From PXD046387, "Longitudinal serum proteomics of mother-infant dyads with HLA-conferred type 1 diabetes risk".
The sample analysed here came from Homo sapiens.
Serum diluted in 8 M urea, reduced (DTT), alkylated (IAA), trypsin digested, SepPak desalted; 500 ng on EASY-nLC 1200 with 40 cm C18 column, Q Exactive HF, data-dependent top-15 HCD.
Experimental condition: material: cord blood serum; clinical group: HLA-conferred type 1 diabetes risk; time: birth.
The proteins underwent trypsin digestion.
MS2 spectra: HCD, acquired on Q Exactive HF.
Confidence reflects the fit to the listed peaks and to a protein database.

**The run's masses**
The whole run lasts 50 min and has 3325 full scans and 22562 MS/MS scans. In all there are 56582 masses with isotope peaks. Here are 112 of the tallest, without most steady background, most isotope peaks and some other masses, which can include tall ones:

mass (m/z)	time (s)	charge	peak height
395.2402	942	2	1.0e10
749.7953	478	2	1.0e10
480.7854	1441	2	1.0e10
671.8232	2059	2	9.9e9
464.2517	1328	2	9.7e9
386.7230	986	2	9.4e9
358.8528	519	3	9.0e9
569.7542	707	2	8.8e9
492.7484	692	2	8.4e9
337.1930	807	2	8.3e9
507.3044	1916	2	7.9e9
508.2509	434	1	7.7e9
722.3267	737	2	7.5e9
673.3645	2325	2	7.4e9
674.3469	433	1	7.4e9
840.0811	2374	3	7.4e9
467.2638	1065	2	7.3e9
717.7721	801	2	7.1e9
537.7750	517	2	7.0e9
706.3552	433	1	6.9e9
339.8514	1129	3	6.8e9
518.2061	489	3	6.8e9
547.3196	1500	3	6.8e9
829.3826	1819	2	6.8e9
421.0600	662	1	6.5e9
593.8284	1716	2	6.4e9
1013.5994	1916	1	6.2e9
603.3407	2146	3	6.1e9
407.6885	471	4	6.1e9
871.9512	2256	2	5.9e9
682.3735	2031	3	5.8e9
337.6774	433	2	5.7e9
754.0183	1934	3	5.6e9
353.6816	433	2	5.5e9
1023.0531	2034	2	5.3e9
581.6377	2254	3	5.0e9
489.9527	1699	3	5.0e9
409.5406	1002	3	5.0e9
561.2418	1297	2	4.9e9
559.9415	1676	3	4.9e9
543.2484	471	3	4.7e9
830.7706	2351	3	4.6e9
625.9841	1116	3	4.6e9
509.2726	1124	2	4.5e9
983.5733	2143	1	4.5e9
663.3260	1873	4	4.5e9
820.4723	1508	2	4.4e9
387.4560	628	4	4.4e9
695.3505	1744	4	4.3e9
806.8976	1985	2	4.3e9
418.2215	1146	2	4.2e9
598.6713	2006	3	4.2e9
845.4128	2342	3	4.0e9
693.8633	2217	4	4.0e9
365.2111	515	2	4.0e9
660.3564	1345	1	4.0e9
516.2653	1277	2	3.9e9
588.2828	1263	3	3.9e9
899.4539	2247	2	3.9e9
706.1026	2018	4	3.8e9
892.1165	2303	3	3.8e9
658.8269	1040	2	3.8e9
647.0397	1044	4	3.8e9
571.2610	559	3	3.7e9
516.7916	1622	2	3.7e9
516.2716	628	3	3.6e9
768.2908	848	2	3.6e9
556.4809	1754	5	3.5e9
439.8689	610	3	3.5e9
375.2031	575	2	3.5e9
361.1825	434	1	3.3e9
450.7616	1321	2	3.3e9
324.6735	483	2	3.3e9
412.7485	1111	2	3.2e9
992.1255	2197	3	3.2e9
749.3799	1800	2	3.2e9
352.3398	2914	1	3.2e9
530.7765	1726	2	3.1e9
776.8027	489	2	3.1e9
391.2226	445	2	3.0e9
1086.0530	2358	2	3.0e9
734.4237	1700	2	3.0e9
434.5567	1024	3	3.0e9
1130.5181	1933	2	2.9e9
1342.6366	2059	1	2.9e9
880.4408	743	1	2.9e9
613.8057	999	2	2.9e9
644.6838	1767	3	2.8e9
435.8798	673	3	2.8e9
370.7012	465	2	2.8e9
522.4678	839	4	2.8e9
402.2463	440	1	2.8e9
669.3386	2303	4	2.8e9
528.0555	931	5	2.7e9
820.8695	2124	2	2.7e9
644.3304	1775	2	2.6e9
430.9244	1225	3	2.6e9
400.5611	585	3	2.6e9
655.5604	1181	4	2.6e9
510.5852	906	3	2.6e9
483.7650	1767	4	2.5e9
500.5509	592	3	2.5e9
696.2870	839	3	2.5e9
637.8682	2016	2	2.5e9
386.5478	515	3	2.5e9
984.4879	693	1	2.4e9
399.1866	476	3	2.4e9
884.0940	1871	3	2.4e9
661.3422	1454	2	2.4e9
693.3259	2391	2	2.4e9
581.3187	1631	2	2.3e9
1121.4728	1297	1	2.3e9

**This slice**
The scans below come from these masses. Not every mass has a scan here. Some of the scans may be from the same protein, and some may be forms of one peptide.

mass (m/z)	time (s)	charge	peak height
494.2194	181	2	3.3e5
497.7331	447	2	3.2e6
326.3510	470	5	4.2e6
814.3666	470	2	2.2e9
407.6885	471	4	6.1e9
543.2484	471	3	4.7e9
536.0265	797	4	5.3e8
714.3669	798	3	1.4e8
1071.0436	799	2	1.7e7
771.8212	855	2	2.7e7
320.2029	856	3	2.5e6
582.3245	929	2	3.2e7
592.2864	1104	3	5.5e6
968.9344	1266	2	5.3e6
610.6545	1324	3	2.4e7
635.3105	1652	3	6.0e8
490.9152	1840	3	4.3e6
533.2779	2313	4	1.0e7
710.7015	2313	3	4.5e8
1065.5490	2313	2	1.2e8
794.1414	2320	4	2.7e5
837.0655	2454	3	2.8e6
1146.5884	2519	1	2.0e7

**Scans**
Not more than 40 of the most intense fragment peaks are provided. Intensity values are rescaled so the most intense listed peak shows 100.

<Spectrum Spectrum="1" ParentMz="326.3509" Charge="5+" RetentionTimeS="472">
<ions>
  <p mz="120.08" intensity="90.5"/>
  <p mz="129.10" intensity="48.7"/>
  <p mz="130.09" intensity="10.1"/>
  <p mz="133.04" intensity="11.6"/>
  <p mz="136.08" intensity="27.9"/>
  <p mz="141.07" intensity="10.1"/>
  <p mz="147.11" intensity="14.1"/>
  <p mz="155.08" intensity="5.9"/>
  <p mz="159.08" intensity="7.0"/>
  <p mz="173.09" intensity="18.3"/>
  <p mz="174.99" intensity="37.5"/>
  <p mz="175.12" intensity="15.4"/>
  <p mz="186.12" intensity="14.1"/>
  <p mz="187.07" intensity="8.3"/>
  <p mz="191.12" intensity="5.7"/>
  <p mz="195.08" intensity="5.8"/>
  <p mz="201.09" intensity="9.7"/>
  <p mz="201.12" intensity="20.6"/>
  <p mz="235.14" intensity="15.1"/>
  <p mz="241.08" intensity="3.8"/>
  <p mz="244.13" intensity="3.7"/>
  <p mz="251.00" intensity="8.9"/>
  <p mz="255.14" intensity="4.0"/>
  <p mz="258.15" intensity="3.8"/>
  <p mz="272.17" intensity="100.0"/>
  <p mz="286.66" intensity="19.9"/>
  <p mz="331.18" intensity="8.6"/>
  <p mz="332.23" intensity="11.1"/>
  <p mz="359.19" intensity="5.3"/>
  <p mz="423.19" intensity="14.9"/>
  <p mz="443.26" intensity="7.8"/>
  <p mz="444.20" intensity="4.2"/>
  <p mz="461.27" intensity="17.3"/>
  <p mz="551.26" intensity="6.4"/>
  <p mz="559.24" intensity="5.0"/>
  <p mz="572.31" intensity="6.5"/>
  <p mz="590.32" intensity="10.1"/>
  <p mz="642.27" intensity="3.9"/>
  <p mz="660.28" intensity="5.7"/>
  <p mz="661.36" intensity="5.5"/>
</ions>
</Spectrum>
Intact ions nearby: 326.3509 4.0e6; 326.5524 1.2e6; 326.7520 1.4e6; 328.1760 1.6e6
Peptide candidates:
  ADDKETC(cam)FAEEGKK (99%)
Protein: Albumin (ALB, P02768)
Peak assignments: {"120.08": "imm. F", "129.10": "y1-H2O", "130.09": "y1-NH3", "133.04": "imm. C(cam)", "147.11": "y1", "159.08": "a2", "187.07": "b2", "286.66": "y5-H2O^2", "331.18": "y6^2", "332.23": "y3", "359.19": "internal-KET", "443.26": "y4-H2O", "461.27": "y4", "559.24": "b5", "572.31": "y5-H2O", "590.32": "y5", "642.27": "b6-H2O", "660.28": "b6"}

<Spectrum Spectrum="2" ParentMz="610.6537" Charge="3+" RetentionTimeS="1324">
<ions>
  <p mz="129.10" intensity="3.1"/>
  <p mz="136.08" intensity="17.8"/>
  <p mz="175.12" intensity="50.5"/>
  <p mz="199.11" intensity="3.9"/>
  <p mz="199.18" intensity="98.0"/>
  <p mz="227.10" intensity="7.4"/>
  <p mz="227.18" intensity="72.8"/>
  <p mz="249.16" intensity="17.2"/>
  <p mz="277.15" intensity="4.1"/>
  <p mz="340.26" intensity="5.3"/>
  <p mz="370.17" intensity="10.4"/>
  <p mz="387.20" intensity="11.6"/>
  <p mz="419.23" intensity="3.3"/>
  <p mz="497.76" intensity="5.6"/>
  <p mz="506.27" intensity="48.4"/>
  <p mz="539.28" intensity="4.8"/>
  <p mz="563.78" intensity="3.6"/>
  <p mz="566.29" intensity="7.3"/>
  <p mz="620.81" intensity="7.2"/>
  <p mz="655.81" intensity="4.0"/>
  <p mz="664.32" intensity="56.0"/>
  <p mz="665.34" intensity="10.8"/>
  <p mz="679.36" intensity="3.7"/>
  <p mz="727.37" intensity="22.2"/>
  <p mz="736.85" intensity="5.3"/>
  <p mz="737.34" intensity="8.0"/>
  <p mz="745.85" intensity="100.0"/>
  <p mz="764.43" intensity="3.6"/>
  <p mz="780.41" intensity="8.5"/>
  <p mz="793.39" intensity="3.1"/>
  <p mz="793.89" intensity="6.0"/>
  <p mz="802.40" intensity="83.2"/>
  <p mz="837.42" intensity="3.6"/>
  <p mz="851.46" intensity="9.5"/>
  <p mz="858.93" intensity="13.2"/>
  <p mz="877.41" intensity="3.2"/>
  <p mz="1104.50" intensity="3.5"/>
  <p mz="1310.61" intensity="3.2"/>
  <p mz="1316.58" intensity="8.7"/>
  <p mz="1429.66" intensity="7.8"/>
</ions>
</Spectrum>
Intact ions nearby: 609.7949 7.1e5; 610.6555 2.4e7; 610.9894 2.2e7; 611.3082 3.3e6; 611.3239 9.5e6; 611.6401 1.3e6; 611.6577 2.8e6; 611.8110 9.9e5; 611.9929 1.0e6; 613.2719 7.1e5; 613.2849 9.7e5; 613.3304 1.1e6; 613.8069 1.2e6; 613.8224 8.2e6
Peptide candidates:
  LLIYSNN(deam)QRPSGVPDR (98%)
Protein: Immunoglobulin lambda variable 1-44 (IGLV1-44, P01699) (or a close relative)
Peak assignments: {"136.08": "imm. Y", "175.12": "y1", "199.18": "a2", "227.18": "b2", "249.16": "internal-IY-CO", "277.15": "internal-IY", "340.26": "b3", "370.17": "y3-NH3", "387.20": "y3", "497.76": "y9-NH3^2", "506.27": "y9^2", "563.78": "y10^2", "620.81": "y11^2", "655.81": "y12-NH3^2", "664.32": "y12^2", "727.37": "y7", "736.85": "y13-H2O^2", "737.34": "y13-NH3^2", "745.85": "y13^2", "793.39": "y14-H2O^2", "793.89": "y14-NH3^2", "802.40": "y14^2", "858.93": "y15^2", "1310.61": "y12-NH3"}

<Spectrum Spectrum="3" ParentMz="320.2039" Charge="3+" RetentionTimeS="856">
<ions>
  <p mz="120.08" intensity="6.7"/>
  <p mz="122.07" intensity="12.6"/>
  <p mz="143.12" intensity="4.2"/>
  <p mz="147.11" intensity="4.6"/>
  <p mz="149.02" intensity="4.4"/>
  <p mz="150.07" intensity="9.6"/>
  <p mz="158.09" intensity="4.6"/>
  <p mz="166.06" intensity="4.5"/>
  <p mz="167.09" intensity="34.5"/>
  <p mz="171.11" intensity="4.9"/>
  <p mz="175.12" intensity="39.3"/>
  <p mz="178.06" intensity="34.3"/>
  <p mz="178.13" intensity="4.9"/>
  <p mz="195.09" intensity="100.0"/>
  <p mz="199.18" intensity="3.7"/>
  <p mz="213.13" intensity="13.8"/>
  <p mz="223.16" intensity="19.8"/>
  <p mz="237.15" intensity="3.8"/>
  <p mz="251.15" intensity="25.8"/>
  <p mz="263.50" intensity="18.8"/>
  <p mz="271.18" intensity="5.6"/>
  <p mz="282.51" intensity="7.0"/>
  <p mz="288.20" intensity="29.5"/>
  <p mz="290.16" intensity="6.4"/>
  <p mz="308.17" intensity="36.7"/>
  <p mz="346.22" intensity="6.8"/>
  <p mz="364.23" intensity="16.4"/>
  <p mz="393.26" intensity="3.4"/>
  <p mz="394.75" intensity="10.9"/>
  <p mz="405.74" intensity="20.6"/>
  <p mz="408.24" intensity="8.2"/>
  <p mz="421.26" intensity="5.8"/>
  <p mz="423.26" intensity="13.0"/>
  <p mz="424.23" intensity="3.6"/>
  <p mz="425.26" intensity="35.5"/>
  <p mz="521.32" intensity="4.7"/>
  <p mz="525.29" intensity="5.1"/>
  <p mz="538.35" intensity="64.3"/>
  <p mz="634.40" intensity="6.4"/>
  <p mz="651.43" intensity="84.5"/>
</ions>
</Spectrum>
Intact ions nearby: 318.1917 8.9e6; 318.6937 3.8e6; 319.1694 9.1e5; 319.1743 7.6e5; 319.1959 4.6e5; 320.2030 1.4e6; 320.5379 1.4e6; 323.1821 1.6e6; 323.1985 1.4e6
Peptide candidates:
  LGHLLHIR (99%)
Protein: Phosphatidylinositol-glycan-specific phospholipase D (GPLD1, P80108)
Peak assignments: {"143.12": "a2", "158.09": "y1-NH3", "167.09": "internal-GH-CO", "171.11": "b2", "175.12": "y1", "195.09": "internal-GH", "213.13": "y3^2", "223.16": "internal-HL-CO", "251.15": "internal-HL", "263.50": "y6^3", "271.18": "y2-NH3", "282.51": "y7^3", "288.20": "y2", "290.16": "b3-H2O", "308.17": "b3", "364.23": "internal-HLL", "393.26": "a4", "394.75": "y6^2", "408.24": "y3-NH3", "421.26": "b4", "423.26": "y7^2", "425.26": "y3", "521.32": "y4-NH3", "538.35": "y4", "634.40": "y5-NH3", "651.43": "y5"}

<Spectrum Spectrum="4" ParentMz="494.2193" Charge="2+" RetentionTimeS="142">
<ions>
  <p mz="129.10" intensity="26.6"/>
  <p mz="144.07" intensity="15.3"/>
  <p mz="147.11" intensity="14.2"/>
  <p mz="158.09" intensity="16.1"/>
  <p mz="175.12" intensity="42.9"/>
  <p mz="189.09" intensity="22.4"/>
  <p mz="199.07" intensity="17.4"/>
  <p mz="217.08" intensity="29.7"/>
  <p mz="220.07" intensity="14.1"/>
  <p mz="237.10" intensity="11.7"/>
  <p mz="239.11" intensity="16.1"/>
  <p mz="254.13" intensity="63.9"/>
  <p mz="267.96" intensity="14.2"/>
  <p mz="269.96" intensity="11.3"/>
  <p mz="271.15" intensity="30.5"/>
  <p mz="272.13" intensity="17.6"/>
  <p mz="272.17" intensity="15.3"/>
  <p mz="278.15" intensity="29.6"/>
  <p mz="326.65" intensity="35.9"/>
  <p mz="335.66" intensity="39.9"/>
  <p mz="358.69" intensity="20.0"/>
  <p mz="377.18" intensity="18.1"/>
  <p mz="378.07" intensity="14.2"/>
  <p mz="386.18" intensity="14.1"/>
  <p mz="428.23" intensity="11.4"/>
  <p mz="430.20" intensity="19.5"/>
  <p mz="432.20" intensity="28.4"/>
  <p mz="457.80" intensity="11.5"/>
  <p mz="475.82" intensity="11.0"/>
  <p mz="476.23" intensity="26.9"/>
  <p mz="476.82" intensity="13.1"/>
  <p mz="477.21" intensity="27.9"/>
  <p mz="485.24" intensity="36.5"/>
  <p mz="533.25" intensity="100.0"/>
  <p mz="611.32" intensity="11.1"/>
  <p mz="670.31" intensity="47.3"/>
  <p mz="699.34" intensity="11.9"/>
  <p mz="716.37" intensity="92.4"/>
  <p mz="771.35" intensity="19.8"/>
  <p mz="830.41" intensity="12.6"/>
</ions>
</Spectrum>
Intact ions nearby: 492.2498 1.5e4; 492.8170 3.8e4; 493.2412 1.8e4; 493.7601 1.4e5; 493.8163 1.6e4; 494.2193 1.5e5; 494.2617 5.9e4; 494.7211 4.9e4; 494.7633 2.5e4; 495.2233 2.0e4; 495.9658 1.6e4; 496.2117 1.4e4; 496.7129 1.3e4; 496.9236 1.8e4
Peptide candidates:
  DTTHTC(cam)PR (99%)
Protein: Immunoglobulin heavy constant gamma 3 (IGHG3, P01860)
Peak assignments: {"158.09": "y1-NH3", "175.12": "y1", "189.09": "a2", "199.07": "b2-H2O", "217.08": "b2", "239.11": "internal-TH", "272.17": "y2", "326.65": "y5-H2O^2", "335.66": "y5^2", "377.18": "y6-H2O^2", "386.18": "y6^2", "432.20": "y3", "533.25": "y4", "670.31": "y5", "771.35": "y6"}

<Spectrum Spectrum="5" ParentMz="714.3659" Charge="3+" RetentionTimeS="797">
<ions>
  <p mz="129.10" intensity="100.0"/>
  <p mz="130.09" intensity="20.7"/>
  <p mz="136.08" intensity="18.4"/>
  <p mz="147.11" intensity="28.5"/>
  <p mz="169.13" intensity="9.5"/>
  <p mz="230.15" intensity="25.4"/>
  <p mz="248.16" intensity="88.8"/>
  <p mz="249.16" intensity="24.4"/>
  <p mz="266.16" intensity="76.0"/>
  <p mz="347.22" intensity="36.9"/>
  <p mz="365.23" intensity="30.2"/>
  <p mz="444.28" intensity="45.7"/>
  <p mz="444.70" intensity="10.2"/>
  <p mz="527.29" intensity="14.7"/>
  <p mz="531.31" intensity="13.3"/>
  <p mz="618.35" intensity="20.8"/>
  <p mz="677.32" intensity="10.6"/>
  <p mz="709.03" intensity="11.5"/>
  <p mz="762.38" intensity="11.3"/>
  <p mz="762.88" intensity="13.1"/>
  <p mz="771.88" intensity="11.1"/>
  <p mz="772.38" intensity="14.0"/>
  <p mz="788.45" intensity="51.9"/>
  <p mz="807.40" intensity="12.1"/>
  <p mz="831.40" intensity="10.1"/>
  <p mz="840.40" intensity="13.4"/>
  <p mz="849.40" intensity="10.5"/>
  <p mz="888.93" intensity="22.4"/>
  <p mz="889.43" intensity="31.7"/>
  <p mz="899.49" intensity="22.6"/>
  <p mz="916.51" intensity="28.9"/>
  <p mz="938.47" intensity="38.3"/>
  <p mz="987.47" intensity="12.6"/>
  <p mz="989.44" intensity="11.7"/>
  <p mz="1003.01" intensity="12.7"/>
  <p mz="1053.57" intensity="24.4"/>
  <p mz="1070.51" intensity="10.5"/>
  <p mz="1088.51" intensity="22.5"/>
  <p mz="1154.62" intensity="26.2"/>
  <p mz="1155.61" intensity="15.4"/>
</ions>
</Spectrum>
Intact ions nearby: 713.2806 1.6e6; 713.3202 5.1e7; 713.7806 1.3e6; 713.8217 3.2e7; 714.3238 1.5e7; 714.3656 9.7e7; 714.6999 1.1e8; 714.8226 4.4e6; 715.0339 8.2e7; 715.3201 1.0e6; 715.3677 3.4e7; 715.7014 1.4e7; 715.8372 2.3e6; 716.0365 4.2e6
Peptide candidates:
  HKVYAC(cam)EVTHQGLSSPVTK (99%)
Protein: Immunoglobulin kappa light chain (P0DOX7) (or a close relative)
Peak assignments: {"129.10": "y1-H2O", "130.09": "y1-NH3", "136.08": "imm. Y", "147.11": "y1", "230.15": "y2-H2O", "248.16": "y2", "266.16": "b2", "347.22": "b3-H2O", "365.23": "b3", "444.28": "y4", "444.70": "b7^2", "527.29": "y10^2", "531.31": "y5", "618.35": "y6", "677.32": "b11^2", "762.38": "b13^2", "762.88": "y14-H2O^2", "771.88": "y14^2", "772.38": "y14^2 M+1", "788.45": "y8", "807.40": "y15^2", "840.40": "b15-H2O^2", "849.40": "b15^2", "888.93": "y16^2", "889.43": "b16-NH3^2", "899.49": "y9-NH3", "916.51": "y9", "938.47": "y17^2", "987.47": "b8", "1053.57": "y10", "1070.51": "b9-H2O", "1088.51": "b9", "1154.62": "y11"}

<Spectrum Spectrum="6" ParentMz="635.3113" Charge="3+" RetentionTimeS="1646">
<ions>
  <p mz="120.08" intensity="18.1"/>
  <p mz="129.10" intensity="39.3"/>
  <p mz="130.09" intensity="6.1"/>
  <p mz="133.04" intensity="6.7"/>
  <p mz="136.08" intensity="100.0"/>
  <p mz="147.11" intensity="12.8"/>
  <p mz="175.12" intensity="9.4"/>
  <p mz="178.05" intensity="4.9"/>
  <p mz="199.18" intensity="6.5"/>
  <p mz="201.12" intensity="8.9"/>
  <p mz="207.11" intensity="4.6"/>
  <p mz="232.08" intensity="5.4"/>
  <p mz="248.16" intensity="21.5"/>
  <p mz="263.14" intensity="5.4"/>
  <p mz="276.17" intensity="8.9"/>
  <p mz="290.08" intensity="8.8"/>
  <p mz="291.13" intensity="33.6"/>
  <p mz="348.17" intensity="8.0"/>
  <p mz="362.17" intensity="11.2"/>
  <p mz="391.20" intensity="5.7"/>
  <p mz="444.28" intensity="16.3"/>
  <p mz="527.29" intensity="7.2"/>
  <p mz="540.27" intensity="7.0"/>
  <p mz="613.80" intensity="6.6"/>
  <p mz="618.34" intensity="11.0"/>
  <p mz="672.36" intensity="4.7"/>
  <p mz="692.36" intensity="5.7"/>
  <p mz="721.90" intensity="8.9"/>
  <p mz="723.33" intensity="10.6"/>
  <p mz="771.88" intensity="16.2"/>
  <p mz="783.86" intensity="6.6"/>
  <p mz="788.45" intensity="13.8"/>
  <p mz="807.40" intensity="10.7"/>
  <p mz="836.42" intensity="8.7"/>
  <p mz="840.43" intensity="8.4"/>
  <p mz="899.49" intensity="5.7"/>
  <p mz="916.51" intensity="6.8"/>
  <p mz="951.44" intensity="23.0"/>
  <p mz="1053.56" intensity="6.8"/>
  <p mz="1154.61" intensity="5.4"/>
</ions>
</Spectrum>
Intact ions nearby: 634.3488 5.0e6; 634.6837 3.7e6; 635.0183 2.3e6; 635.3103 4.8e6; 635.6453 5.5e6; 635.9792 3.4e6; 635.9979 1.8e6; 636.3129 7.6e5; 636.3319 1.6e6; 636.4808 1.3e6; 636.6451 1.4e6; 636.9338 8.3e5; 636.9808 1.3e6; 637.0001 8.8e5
Against scan 5, this peptide measures about 237.16 Da lighter. Recurring here: that scan's y6, y8, y9, y10, y10^2, y11, y14^2 and y15^2.
Peptide candidates:
  (fo)-VYAC(cam)EVTHQGLSSPVTK (85%)
Protein: Immunoglobulin kappa light chain (P0DOX7) (or a close relative)
Peak assignments: {"129.10": "y1-H2O", "130.09": "y1-NH3", "133.04": "imm. C(cam)", "136.08": "imm. Y", "147.11": "y1", "201.12": "internal-VT", "232.08": "internal-AC(cam)", "248.16": "y2", "263.14": "a2", "290.08": "internal-C(cam)E", "291.13": "b2", "362.17": "b3", "444.28": "y4", "527.29": "y10^2", "618.34": "y6", "771.88": "y14^2", "788.45": "y8", "807.40": "y15^2", "899.49": "y9-NH3", "916.51": "y9", "1053.56": "y10", "1154.61": "y11"}

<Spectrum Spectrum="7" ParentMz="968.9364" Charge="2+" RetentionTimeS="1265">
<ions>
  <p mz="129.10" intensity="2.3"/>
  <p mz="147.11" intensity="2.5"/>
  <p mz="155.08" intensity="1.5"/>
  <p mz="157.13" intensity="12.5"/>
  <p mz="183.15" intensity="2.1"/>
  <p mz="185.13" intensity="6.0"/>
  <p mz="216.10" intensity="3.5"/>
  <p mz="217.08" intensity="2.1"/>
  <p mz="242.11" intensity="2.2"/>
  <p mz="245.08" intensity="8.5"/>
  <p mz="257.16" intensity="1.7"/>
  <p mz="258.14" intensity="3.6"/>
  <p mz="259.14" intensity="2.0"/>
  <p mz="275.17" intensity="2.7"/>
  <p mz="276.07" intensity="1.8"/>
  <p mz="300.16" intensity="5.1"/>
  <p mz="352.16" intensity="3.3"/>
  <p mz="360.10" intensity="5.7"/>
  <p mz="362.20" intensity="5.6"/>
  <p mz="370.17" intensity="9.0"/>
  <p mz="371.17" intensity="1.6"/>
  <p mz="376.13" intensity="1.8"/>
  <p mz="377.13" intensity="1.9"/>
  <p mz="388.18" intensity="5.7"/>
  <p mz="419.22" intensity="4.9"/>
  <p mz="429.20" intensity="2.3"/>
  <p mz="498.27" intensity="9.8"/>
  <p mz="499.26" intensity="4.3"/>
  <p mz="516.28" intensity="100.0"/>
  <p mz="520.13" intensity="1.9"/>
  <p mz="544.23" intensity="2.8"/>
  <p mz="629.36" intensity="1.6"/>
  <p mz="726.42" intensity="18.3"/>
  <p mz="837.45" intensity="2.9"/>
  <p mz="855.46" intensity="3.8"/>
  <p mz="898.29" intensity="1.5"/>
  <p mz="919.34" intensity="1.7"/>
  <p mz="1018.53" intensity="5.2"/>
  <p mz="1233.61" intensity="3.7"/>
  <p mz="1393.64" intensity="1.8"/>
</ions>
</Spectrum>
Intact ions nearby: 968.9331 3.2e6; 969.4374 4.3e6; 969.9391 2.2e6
Peptide candidates:
  AIDEDC(cam)SQYEPIPGSQK (99%)
Protein: Complement component C8 alpha chain (C8A, P07357)
Peak assignments: {"129.10": "y1-H2O", "147.11": "y1", "155.08": "internal-PG", "157.13": "a2", "185.13": "b2", "216.10": "internal-SQ", "217.08": "internal-DE-CO", "242.11": "internal-PGS", "245.08": "internal-DE", "257.16": "y2-H2O", "258.14": "y2-NH3", "275.17": "y2", "276.07": "internal-DC(cam)", "300.16": "b3", "360.10": "internal-DED", "362.20": "y3", "370.17": "internal-PGSQ", "376.13": "internal-C(cam)SQ", "419.22": "y4", "429.20": "b4", "498.27": "y5-H2O", "516.28": "y5", "520.13": "internal-DEDC(cam)", "544.23": "b5", "629.36": "y6", "726.42": "y7", "837.45": "y8-H2O", "855.46": "y8", "919.34": "b8", "1018.53": "y9", "1233.61": "y11", "1393.64": "y12"}

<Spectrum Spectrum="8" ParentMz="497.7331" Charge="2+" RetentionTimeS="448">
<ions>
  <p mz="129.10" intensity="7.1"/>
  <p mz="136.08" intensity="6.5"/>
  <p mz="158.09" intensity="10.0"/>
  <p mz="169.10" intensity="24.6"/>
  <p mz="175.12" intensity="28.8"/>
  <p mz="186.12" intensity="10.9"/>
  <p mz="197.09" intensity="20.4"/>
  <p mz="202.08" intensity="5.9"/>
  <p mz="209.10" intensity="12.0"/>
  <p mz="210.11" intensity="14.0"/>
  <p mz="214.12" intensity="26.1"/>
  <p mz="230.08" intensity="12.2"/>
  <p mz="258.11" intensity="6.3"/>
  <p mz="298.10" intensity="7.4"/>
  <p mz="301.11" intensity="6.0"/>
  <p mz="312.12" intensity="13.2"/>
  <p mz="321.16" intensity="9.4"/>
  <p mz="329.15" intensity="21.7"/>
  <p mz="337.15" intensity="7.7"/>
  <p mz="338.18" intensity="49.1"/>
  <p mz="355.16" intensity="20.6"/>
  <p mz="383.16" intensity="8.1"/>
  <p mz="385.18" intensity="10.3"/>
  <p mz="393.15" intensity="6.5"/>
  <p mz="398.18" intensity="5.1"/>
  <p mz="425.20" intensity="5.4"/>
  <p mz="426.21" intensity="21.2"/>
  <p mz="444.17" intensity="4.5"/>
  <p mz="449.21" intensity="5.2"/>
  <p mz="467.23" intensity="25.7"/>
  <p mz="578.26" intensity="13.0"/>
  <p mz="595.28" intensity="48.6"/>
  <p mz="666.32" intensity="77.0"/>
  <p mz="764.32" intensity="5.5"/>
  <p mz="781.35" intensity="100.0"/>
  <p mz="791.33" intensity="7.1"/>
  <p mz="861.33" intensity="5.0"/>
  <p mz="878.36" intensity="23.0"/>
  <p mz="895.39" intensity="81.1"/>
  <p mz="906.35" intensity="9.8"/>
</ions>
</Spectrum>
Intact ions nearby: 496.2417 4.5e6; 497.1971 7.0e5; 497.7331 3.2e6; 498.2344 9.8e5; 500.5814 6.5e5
Peptide candidates:
  VNDAQEYR (99%)
Protein: Fetuin-B (FETUB, Q9UGM5)
Peak assignments: {"136.08": "imm. Y", "158.09": "y1-NH3", "175.12": "y1", "186.12": "a2", "197.09": "b2-NH3", "202.08": "internal-ND-CO", "214.12": "b2", "230.08": "internal-ND", "258.11": "internal-QE", "301.11": "internal-NDA", "312.12": "b3-NH3", "321.16": "y2-NH3", "329.15": "b3", "338.18": "y2", "444.17": "internal-DAQE", "449.21": "y3-H2O", "467.23": "y3", "578.26": "y4-NH3", "595.28": "y4", "666.32": "y5", "764.32": "y6-NH3", "781.35": "y6", "878.36": "y7-NH3", "895.39": "y7"}

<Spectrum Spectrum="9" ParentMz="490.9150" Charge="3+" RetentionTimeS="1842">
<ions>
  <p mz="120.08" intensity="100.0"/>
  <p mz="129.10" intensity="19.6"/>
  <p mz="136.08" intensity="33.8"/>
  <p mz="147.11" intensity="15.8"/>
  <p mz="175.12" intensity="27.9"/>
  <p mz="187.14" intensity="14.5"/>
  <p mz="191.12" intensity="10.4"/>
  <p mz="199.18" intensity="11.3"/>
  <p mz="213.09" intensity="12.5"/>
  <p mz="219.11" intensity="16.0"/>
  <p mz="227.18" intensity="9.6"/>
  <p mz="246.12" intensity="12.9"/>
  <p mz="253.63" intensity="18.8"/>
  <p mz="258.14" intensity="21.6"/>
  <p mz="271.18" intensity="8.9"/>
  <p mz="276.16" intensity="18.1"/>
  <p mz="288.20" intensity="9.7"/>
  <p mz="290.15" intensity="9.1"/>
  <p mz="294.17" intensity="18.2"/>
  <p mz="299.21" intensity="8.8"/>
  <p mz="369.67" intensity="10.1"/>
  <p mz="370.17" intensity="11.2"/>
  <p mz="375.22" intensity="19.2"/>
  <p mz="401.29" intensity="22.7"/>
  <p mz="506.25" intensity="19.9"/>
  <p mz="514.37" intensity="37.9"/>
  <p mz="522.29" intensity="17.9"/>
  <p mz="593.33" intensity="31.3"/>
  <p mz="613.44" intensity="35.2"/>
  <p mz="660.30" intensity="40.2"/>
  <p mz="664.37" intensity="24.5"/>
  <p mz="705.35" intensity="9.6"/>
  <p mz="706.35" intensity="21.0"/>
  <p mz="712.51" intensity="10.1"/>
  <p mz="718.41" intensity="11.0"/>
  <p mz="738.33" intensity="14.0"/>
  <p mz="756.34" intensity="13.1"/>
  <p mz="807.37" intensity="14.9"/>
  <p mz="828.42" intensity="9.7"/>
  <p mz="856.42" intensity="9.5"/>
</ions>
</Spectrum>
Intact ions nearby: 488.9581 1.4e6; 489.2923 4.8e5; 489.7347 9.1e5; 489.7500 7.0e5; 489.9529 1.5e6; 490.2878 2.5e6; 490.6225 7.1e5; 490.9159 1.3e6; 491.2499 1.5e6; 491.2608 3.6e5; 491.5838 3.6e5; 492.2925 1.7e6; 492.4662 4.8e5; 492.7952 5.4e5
Peptide candidates:
  KAVMDDFAAFVEK (99%)
Protein: Albumin (ALB, P02768)
Peak assignments: {"120.08": "imm. F", "129.10": "y1-H2O", "147.11": "y1", "191.12": "internal-FA-CO", "219.11": "internal-FA", "258.14": "y2-H2O", "276.16": "y2", "290.15": "internal-FAA", "299.21": "b3", "375.22": "y3", "522.29": "y4", "593.33": "y5", "660.30": "b6", "664.37": "y6", "807.37": "b7"}

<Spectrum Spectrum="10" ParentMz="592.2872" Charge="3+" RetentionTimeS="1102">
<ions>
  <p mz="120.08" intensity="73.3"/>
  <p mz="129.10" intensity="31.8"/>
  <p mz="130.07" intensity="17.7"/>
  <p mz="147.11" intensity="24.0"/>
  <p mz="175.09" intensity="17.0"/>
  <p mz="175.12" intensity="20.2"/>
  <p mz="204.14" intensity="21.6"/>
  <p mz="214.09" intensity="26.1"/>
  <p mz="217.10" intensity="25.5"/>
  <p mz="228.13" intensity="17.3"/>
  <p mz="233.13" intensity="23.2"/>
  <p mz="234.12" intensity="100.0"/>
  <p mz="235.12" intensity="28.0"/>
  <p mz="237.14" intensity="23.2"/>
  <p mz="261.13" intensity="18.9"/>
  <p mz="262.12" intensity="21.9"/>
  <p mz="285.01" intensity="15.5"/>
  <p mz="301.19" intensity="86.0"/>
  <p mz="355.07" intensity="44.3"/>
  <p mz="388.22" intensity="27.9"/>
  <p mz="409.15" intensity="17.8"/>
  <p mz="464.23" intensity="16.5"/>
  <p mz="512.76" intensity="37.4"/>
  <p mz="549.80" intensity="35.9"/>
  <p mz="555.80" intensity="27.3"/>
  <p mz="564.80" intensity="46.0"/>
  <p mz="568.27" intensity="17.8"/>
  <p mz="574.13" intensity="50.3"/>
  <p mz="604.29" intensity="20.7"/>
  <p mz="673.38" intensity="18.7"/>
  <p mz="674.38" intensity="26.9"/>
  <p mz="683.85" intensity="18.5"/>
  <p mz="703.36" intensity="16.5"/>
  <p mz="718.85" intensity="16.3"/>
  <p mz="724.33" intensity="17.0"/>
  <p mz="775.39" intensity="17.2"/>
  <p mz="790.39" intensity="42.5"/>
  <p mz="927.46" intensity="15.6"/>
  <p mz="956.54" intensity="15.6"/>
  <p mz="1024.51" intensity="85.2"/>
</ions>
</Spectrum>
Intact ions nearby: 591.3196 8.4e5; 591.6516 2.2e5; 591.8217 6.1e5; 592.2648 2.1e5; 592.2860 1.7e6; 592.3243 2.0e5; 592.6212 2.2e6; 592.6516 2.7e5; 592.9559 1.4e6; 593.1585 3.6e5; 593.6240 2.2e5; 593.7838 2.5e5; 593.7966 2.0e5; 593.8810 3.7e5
Peptide candidates:
  NFM(ox)LTQPHSVSESPGK (99%)
Protein: Immunoglobulin lambda variable 6-57 (IGLV6-57, P01721)
Peak assignments: {"120.08": "imm. F", "129.10": "y1-H2O", "147.11": "y1", "204.14": "y2", "233.13": "internal-M(ox)L-CO", "234.12": "a2", "235.12": "internal-PH", "261.13": "internal-M(ox)L", "262.12": "b2", "301.19": "y3", "388.22": "y4", "409.15": "b3", "464.23": "y9^2", "512.76": "y10^2", "568.27": "y11-NH3^2", "604.29": "y6", "683.85": "y13^2", "703.36": "y7", "790.39": "y8", "927.46": "y9", "1024.51": "y10"}

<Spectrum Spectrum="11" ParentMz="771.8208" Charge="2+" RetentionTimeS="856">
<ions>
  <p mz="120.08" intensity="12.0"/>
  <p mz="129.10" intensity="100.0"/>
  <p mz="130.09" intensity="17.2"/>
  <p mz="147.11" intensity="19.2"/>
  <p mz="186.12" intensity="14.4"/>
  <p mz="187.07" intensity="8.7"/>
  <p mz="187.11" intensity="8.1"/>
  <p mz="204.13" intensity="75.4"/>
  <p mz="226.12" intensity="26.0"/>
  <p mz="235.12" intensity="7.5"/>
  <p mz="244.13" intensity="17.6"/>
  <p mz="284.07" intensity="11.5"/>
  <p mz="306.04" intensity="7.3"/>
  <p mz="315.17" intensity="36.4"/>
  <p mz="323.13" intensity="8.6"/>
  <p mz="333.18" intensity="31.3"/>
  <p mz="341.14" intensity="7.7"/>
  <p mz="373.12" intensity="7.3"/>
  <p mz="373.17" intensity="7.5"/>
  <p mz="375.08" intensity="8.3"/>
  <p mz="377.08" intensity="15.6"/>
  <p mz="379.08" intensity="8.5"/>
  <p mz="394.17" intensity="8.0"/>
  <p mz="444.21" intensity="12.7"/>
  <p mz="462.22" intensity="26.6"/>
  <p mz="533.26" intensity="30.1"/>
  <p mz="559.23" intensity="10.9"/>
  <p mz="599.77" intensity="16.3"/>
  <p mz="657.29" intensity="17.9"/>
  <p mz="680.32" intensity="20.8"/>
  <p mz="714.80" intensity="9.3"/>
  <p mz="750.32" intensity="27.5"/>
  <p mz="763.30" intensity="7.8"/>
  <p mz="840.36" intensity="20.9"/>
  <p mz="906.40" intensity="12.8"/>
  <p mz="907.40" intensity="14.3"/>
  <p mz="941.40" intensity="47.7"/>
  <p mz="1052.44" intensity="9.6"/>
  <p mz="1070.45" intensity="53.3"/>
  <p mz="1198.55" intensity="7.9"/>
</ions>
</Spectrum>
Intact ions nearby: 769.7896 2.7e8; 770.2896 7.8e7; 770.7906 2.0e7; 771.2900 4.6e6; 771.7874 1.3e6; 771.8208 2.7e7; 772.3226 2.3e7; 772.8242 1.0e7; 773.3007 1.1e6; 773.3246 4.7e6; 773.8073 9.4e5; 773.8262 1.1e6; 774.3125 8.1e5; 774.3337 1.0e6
Peptide candidates:
  (carb)-ADDKETC(cam)FAEEGK (90%)
Protein: Albumin (ALB, P02768)
Peak assignments: {"120.08": "imm. F", "129.10": "y1-H2O", "130.09": "y1-NH3", "147.11": "y1", "186.12": "y2-H2O", "187.07": "internal-EG", "187.11": "y2-NH3", "204.13": "y2", "244.13": "internal-DK", "315.17": "y3-H2O", "333.18": "y3", "373.17": "internal-DKE", "444.21": "y4-H2O", "462.22": "y4", "533.26": "y5", "599.77": "y10^2", "657.29": "y11^2", "680.32": "y6", "714.80": "y12^2", "840.36": "y7", "941.40": "y8", "1052.44": "y9-H2O", "1070.45": "y9", "1198.55": "y10"}

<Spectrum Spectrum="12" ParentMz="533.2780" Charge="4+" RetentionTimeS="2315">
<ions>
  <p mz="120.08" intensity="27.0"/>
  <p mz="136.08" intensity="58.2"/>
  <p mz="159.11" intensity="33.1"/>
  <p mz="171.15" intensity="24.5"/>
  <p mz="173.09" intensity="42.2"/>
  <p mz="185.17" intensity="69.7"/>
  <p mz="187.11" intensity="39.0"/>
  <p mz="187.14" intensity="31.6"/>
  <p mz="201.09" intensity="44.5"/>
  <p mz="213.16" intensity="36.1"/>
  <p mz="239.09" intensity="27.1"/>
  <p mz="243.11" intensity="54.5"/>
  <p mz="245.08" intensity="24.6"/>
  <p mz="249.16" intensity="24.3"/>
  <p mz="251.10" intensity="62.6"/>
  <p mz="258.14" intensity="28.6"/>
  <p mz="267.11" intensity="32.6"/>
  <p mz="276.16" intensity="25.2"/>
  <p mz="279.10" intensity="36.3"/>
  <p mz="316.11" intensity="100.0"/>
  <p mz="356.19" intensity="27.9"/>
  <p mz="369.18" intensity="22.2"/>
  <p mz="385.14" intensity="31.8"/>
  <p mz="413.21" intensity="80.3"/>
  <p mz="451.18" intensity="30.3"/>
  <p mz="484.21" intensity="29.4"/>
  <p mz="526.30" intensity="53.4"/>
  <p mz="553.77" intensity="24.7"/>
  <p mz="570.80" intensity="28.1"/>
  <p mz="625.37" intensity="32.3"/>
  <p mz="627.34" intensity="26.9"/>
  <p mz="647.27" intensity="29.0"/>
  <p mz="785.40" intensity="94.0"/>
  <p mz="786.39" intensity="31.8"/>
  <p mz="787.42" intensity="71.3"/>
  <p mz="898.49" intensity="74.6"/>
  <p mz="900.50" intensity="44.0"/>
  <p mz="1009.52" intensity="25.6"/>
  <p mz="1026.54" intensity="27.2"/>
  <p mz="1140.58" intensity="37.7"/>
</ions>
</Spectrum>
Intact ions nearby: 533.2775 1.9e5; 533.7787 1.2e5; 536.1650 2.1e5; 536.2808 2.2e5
Peptide candidates:
  AEDYLSVVLNQLC(cam)VLHEK (99%)
Protein: Albumin (ALB, P02768)
Peak assignments: {"136.08": "imm. Y", "159.11": "internal-SV-CO", "173.09": "a2", "185.17": "internal-VL-CO", "187.11": "internal-SV", "201.09": "b2", "213.16": "internal-VL", "243.11": "internal-NQ", "245.08": "internal-ED", "251.10": "internal-DY-CO", "258.14": "y2-H2O", "267.11": "internal-HE", "276.16": "y2", "279.10": "internal-DY", "316.11": "b3", "356.19": "internal-LNQ", "413.21": "y3", "526.30": "y4", "570.80": "y9^2", "625.37": "y5", "627.34": "y10^2", "785.40": "y6", "898.49": "y7", "1009.52": "y8-NH3", "1026.54": "y8", "1140.58": "y9"}

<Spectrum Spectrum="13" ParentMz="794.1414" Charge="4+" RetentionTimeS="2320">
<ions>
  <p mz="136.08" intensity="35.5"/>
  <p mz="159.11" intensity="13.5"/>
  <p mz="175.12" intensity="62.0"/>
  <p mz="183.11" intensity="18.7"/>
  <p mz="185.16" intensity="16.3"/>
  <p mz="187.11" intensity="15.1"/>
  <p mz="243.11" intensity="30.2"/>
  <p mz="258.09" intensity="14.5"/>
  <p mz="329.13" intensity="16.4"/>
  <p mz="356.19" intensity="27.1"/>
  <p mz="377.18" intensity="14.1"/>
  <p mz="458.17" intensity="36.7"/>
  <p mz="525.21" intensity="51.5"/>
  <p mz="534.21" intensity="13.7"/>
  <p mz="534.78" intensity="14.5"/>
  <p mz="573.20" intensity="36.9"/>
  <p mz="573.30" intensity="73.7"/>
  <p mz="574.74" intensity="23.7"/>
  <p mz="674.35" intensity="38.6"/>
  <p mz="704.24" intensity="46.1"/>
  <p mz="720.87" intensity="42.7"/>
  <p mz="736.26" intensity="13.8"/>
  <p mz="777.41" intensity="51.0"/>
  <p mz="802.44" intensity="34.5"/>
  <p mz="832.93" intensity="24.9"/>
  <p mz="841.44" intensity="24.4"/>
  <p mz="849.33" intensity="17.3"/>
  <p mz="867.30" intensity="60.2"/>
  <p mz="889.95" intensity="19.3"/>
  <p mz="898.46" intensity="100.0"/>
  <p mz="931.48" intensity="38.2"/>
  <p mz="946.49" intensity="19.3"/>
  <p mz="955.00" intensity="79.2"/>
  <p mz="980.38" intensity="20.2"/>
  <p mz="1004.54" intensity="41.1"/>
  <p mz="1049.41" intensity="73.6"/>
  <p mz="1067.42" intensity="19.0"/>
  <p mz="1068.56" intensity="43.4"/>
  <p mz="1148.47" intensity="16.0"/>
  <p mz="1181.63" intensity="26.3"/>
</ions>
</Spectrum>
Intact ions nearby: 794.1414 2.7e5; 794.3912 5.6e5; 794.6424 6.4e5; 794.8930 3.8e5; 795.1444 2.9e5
Peptide candidates:
  MPC(cam)AEDYLSVVLNQLC(cam)VLHEKTPVSDR (95%)
  PMC(cam)AEDYLSVVLNQLC(cam)VLHEKTPVSDR (5%)
Protein: Albumin (ALB, P02768)
Peak assignments for the first candidate: {"136.08": "imm. Y", "159.11": "internal-SV-CO", "175.12": "y1", "187.11": "internal-SV", "243.11": "internal-NQ", "258.09": "internal-PC(cam)", "329.13": "internal-PC(cam)A", "356.19": "internal-LNQ", "377.18": "y3", "458.17": "internal-PC(cam)AE", "534.78": "y9^2", "573.20": "internal-PC(cam)AED", "573.30": "y5", "674.35": "y6", "704.24": "b6", "720.87": "y12^2", "736.26": "internal-PC(cam)AEDY", "777.41": "y13^2", "802.44": "y7", "832.93": "y14-NH3^2", "841.44": "y14^2", "867.30": "b7", "889.95": "y15-NH3^2", "898.46": "y15^2", "931.48": "y8", "946.49": "y16-NH3^2", "955.00": "y16^2", "980.38": "b8", "1004.54": "y17^2", "1049.41": "b9-H2O", "1067.42": "b9", "1148.47": "b10-H2O", "1181.63": "y10"}

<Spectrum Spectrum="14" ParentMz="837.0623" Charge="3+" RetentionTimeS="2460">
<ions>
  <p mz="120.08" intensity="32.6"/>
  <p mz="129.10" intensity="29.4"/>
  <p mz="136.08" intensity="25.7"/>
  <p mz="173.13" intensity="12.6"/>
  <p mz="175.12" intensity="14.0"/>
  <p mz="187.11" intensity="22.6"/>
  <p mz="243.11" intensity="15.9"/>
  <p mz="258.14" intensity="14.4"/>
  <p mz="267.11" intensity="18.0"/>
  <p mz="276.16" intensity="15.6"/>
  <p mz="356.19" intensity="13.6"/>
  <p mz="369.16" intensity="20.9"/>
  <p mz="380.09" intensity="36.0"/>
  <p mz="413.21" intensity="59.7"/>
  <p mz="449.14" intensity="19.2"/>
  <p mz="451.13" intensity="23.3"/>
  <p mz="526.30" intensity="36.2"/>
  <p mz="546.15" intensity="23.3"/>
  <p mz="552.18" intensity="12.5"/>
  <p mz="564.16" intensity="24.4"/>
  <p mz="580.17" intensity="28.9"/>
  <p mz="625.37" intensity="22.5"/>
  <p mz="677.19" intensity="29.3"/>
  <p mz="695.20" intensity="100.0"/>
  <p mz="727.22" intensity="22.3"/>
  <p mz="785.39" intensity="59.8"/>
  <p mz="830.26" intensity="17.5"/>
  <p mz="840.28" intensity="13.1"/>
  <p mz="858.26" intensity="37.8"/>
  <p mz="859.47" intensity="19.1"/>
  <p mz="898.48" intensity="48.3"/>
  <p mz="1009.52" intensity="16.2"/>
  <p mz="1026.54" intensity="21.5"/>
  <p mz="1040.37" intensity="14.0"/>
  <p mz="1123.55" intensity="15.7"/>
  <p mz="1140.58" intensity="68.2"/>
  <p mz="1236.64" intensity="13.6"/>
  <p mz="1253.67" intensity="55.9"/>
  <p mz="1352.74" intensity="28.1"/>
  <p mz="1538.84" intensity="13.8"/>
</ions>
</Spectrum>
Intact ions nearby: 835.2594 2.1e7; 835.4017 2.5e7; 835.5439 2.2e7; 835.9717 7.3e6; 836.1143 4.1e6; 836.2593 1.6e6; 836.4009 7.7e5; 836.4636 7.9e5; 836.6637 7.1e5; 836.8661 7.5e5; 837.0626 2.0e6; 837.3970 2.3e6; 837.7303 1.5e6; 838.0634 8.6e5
Relative to scan 12, the neutral mass is about 379.08 Da heavier. Recurring here: that scan's y2, y3, y4, y5, y6, y7, y8 and y9. Moved by the same mass: that scan's b2 to 580.17 (b5 here), b3 to 695.20 (b6 here).
Peptide candidates:
  MPC(triox)AEDYLSVVLNQLC(cam)VLHEK (55%)
  PMC(triox)AEDYLSVVLNQLC(cam)VLHEK (5%)
Protein: Albumin (ALB, P02768), if the peptide is right
Peak assignments for the first candidate: {"129.10": "y1-H2O", "136.08": "imm. Y", "187.11": "internal-SV", "243.11": "internal-NQ", "258.14": "y2-H2O", "267.11": "internal-HE", "276.16": "y2", "356.19": "internal-LNQ", "380.09": "b3", "413.21": "y3", "449.14": "internal-PC(triox)AE", "451.13": "b4", "526.30": "y4", "552.18": "a5", "564.16": "internal-PC(triox)AED", "580.17": "b5", "625.37": "y5", "677.19": "b6-H2O", "695.20": "b6", "727.22": "internal-PC(triox)AEDY", "785.39": "y6", "858.26": "b7", "898.48": "y7", "1009.52": "y8-NH3", "1026.54": "y8", "1040.37": "b9-H2O", "1123.55": "y9-NH3", "1140.58": "y9", "1236.64": "y10-NH3", "1253.67": "y10", "1352.74": "y11", "1538.84": "y13"}

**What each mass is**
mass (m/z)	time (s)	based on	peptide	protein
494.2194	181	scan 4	DTTHTC(cam)PR	IGHG3
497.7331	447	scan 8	VNDAQEYR	FETUB
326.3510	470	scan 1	ADDKETC(cam)FAEEGKK	ALB
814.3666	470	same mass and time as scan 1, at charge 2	ADDKETC(cam)FAEEGKK	ALB
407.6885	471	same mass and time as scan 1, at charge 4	ADDKETC(cam)FAEEGKK	ALB
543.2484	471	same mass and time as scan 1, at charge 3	ADDKETC(cam)FAEEGKK	ALB
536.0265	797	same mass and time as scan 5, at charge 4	HKVYAC(cam)EVTHQGLSSPVTK	Immunoglobulin kappa light chain (P0DOX7) (or a close relative)
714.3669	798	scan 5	HKVYAC(cam)EVTHQGLSSPVTK	Immunoglobulin kappa light chain (P0DOX7) (or a close relative)
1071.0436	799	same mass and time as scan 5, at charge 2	HKVYAC(cam)EVTHQGLSSPVTK	Immunoglobulin kappa light chain (P0DOX7) (or a close relative)
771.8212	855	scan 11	(carb)-ADDKETC(cam)FAEEGK	ALB
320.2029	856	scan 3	LGHLLHIR	GPLD1
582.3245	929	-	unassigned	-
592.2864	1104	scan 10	NFM(ox)LTQPHSVSESPGK	IGLV6-57
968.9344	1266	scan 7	AIDEDC(cam)SQYEPIPGSQK	C8A
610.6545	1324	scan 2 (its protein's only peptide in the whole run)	LLIYSNN(deam)QRPSGVPDR	IGLV1-44 (or a close relative) (rests on one peptide)
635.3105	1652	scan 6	(fo)-VYAC(cam)EVTHQGLSSPVTK	Immunoglobulin kappa light chain (P0DOX7) (or a close relative)
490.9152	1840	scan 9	KAVMDDFAAFVEK	ALB
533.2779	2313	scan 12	AEDYLSVVLNQLC(cam)VLHEK	ALB
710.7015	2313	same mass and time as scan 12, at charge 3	AEDYLSVVLNQLC(cam)VLHEK	ALB
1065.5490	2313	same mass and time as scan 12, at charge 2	AEDYLSVVLNQLC(cam)VLHEK	ALB
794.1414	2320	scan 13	MPC(cam)AEDYLSVVLNQLC(cam)VLHEKTPVSDR	ALB
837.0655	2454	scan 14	MPC(triox)AEDYLSVVLNQLC(cam)VLHEK (uncertain)	ALB, if the peptide is right
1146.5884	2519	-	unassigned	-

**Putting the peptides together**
- Scans 1, 9, 11, 12 and 13: 5 peptides of Albumin (ALB, P02768). These scans cover residues 470-496, 569-581 and 585-598 of its 609 residues. Scan 14 may belong here too.
- Scans 5 and 6: 2 peptides of Immunoglobulin kappa light chain (P0DOX7). These scans cover residues 189-207 of its 214 residues. Each could also come from a close relative.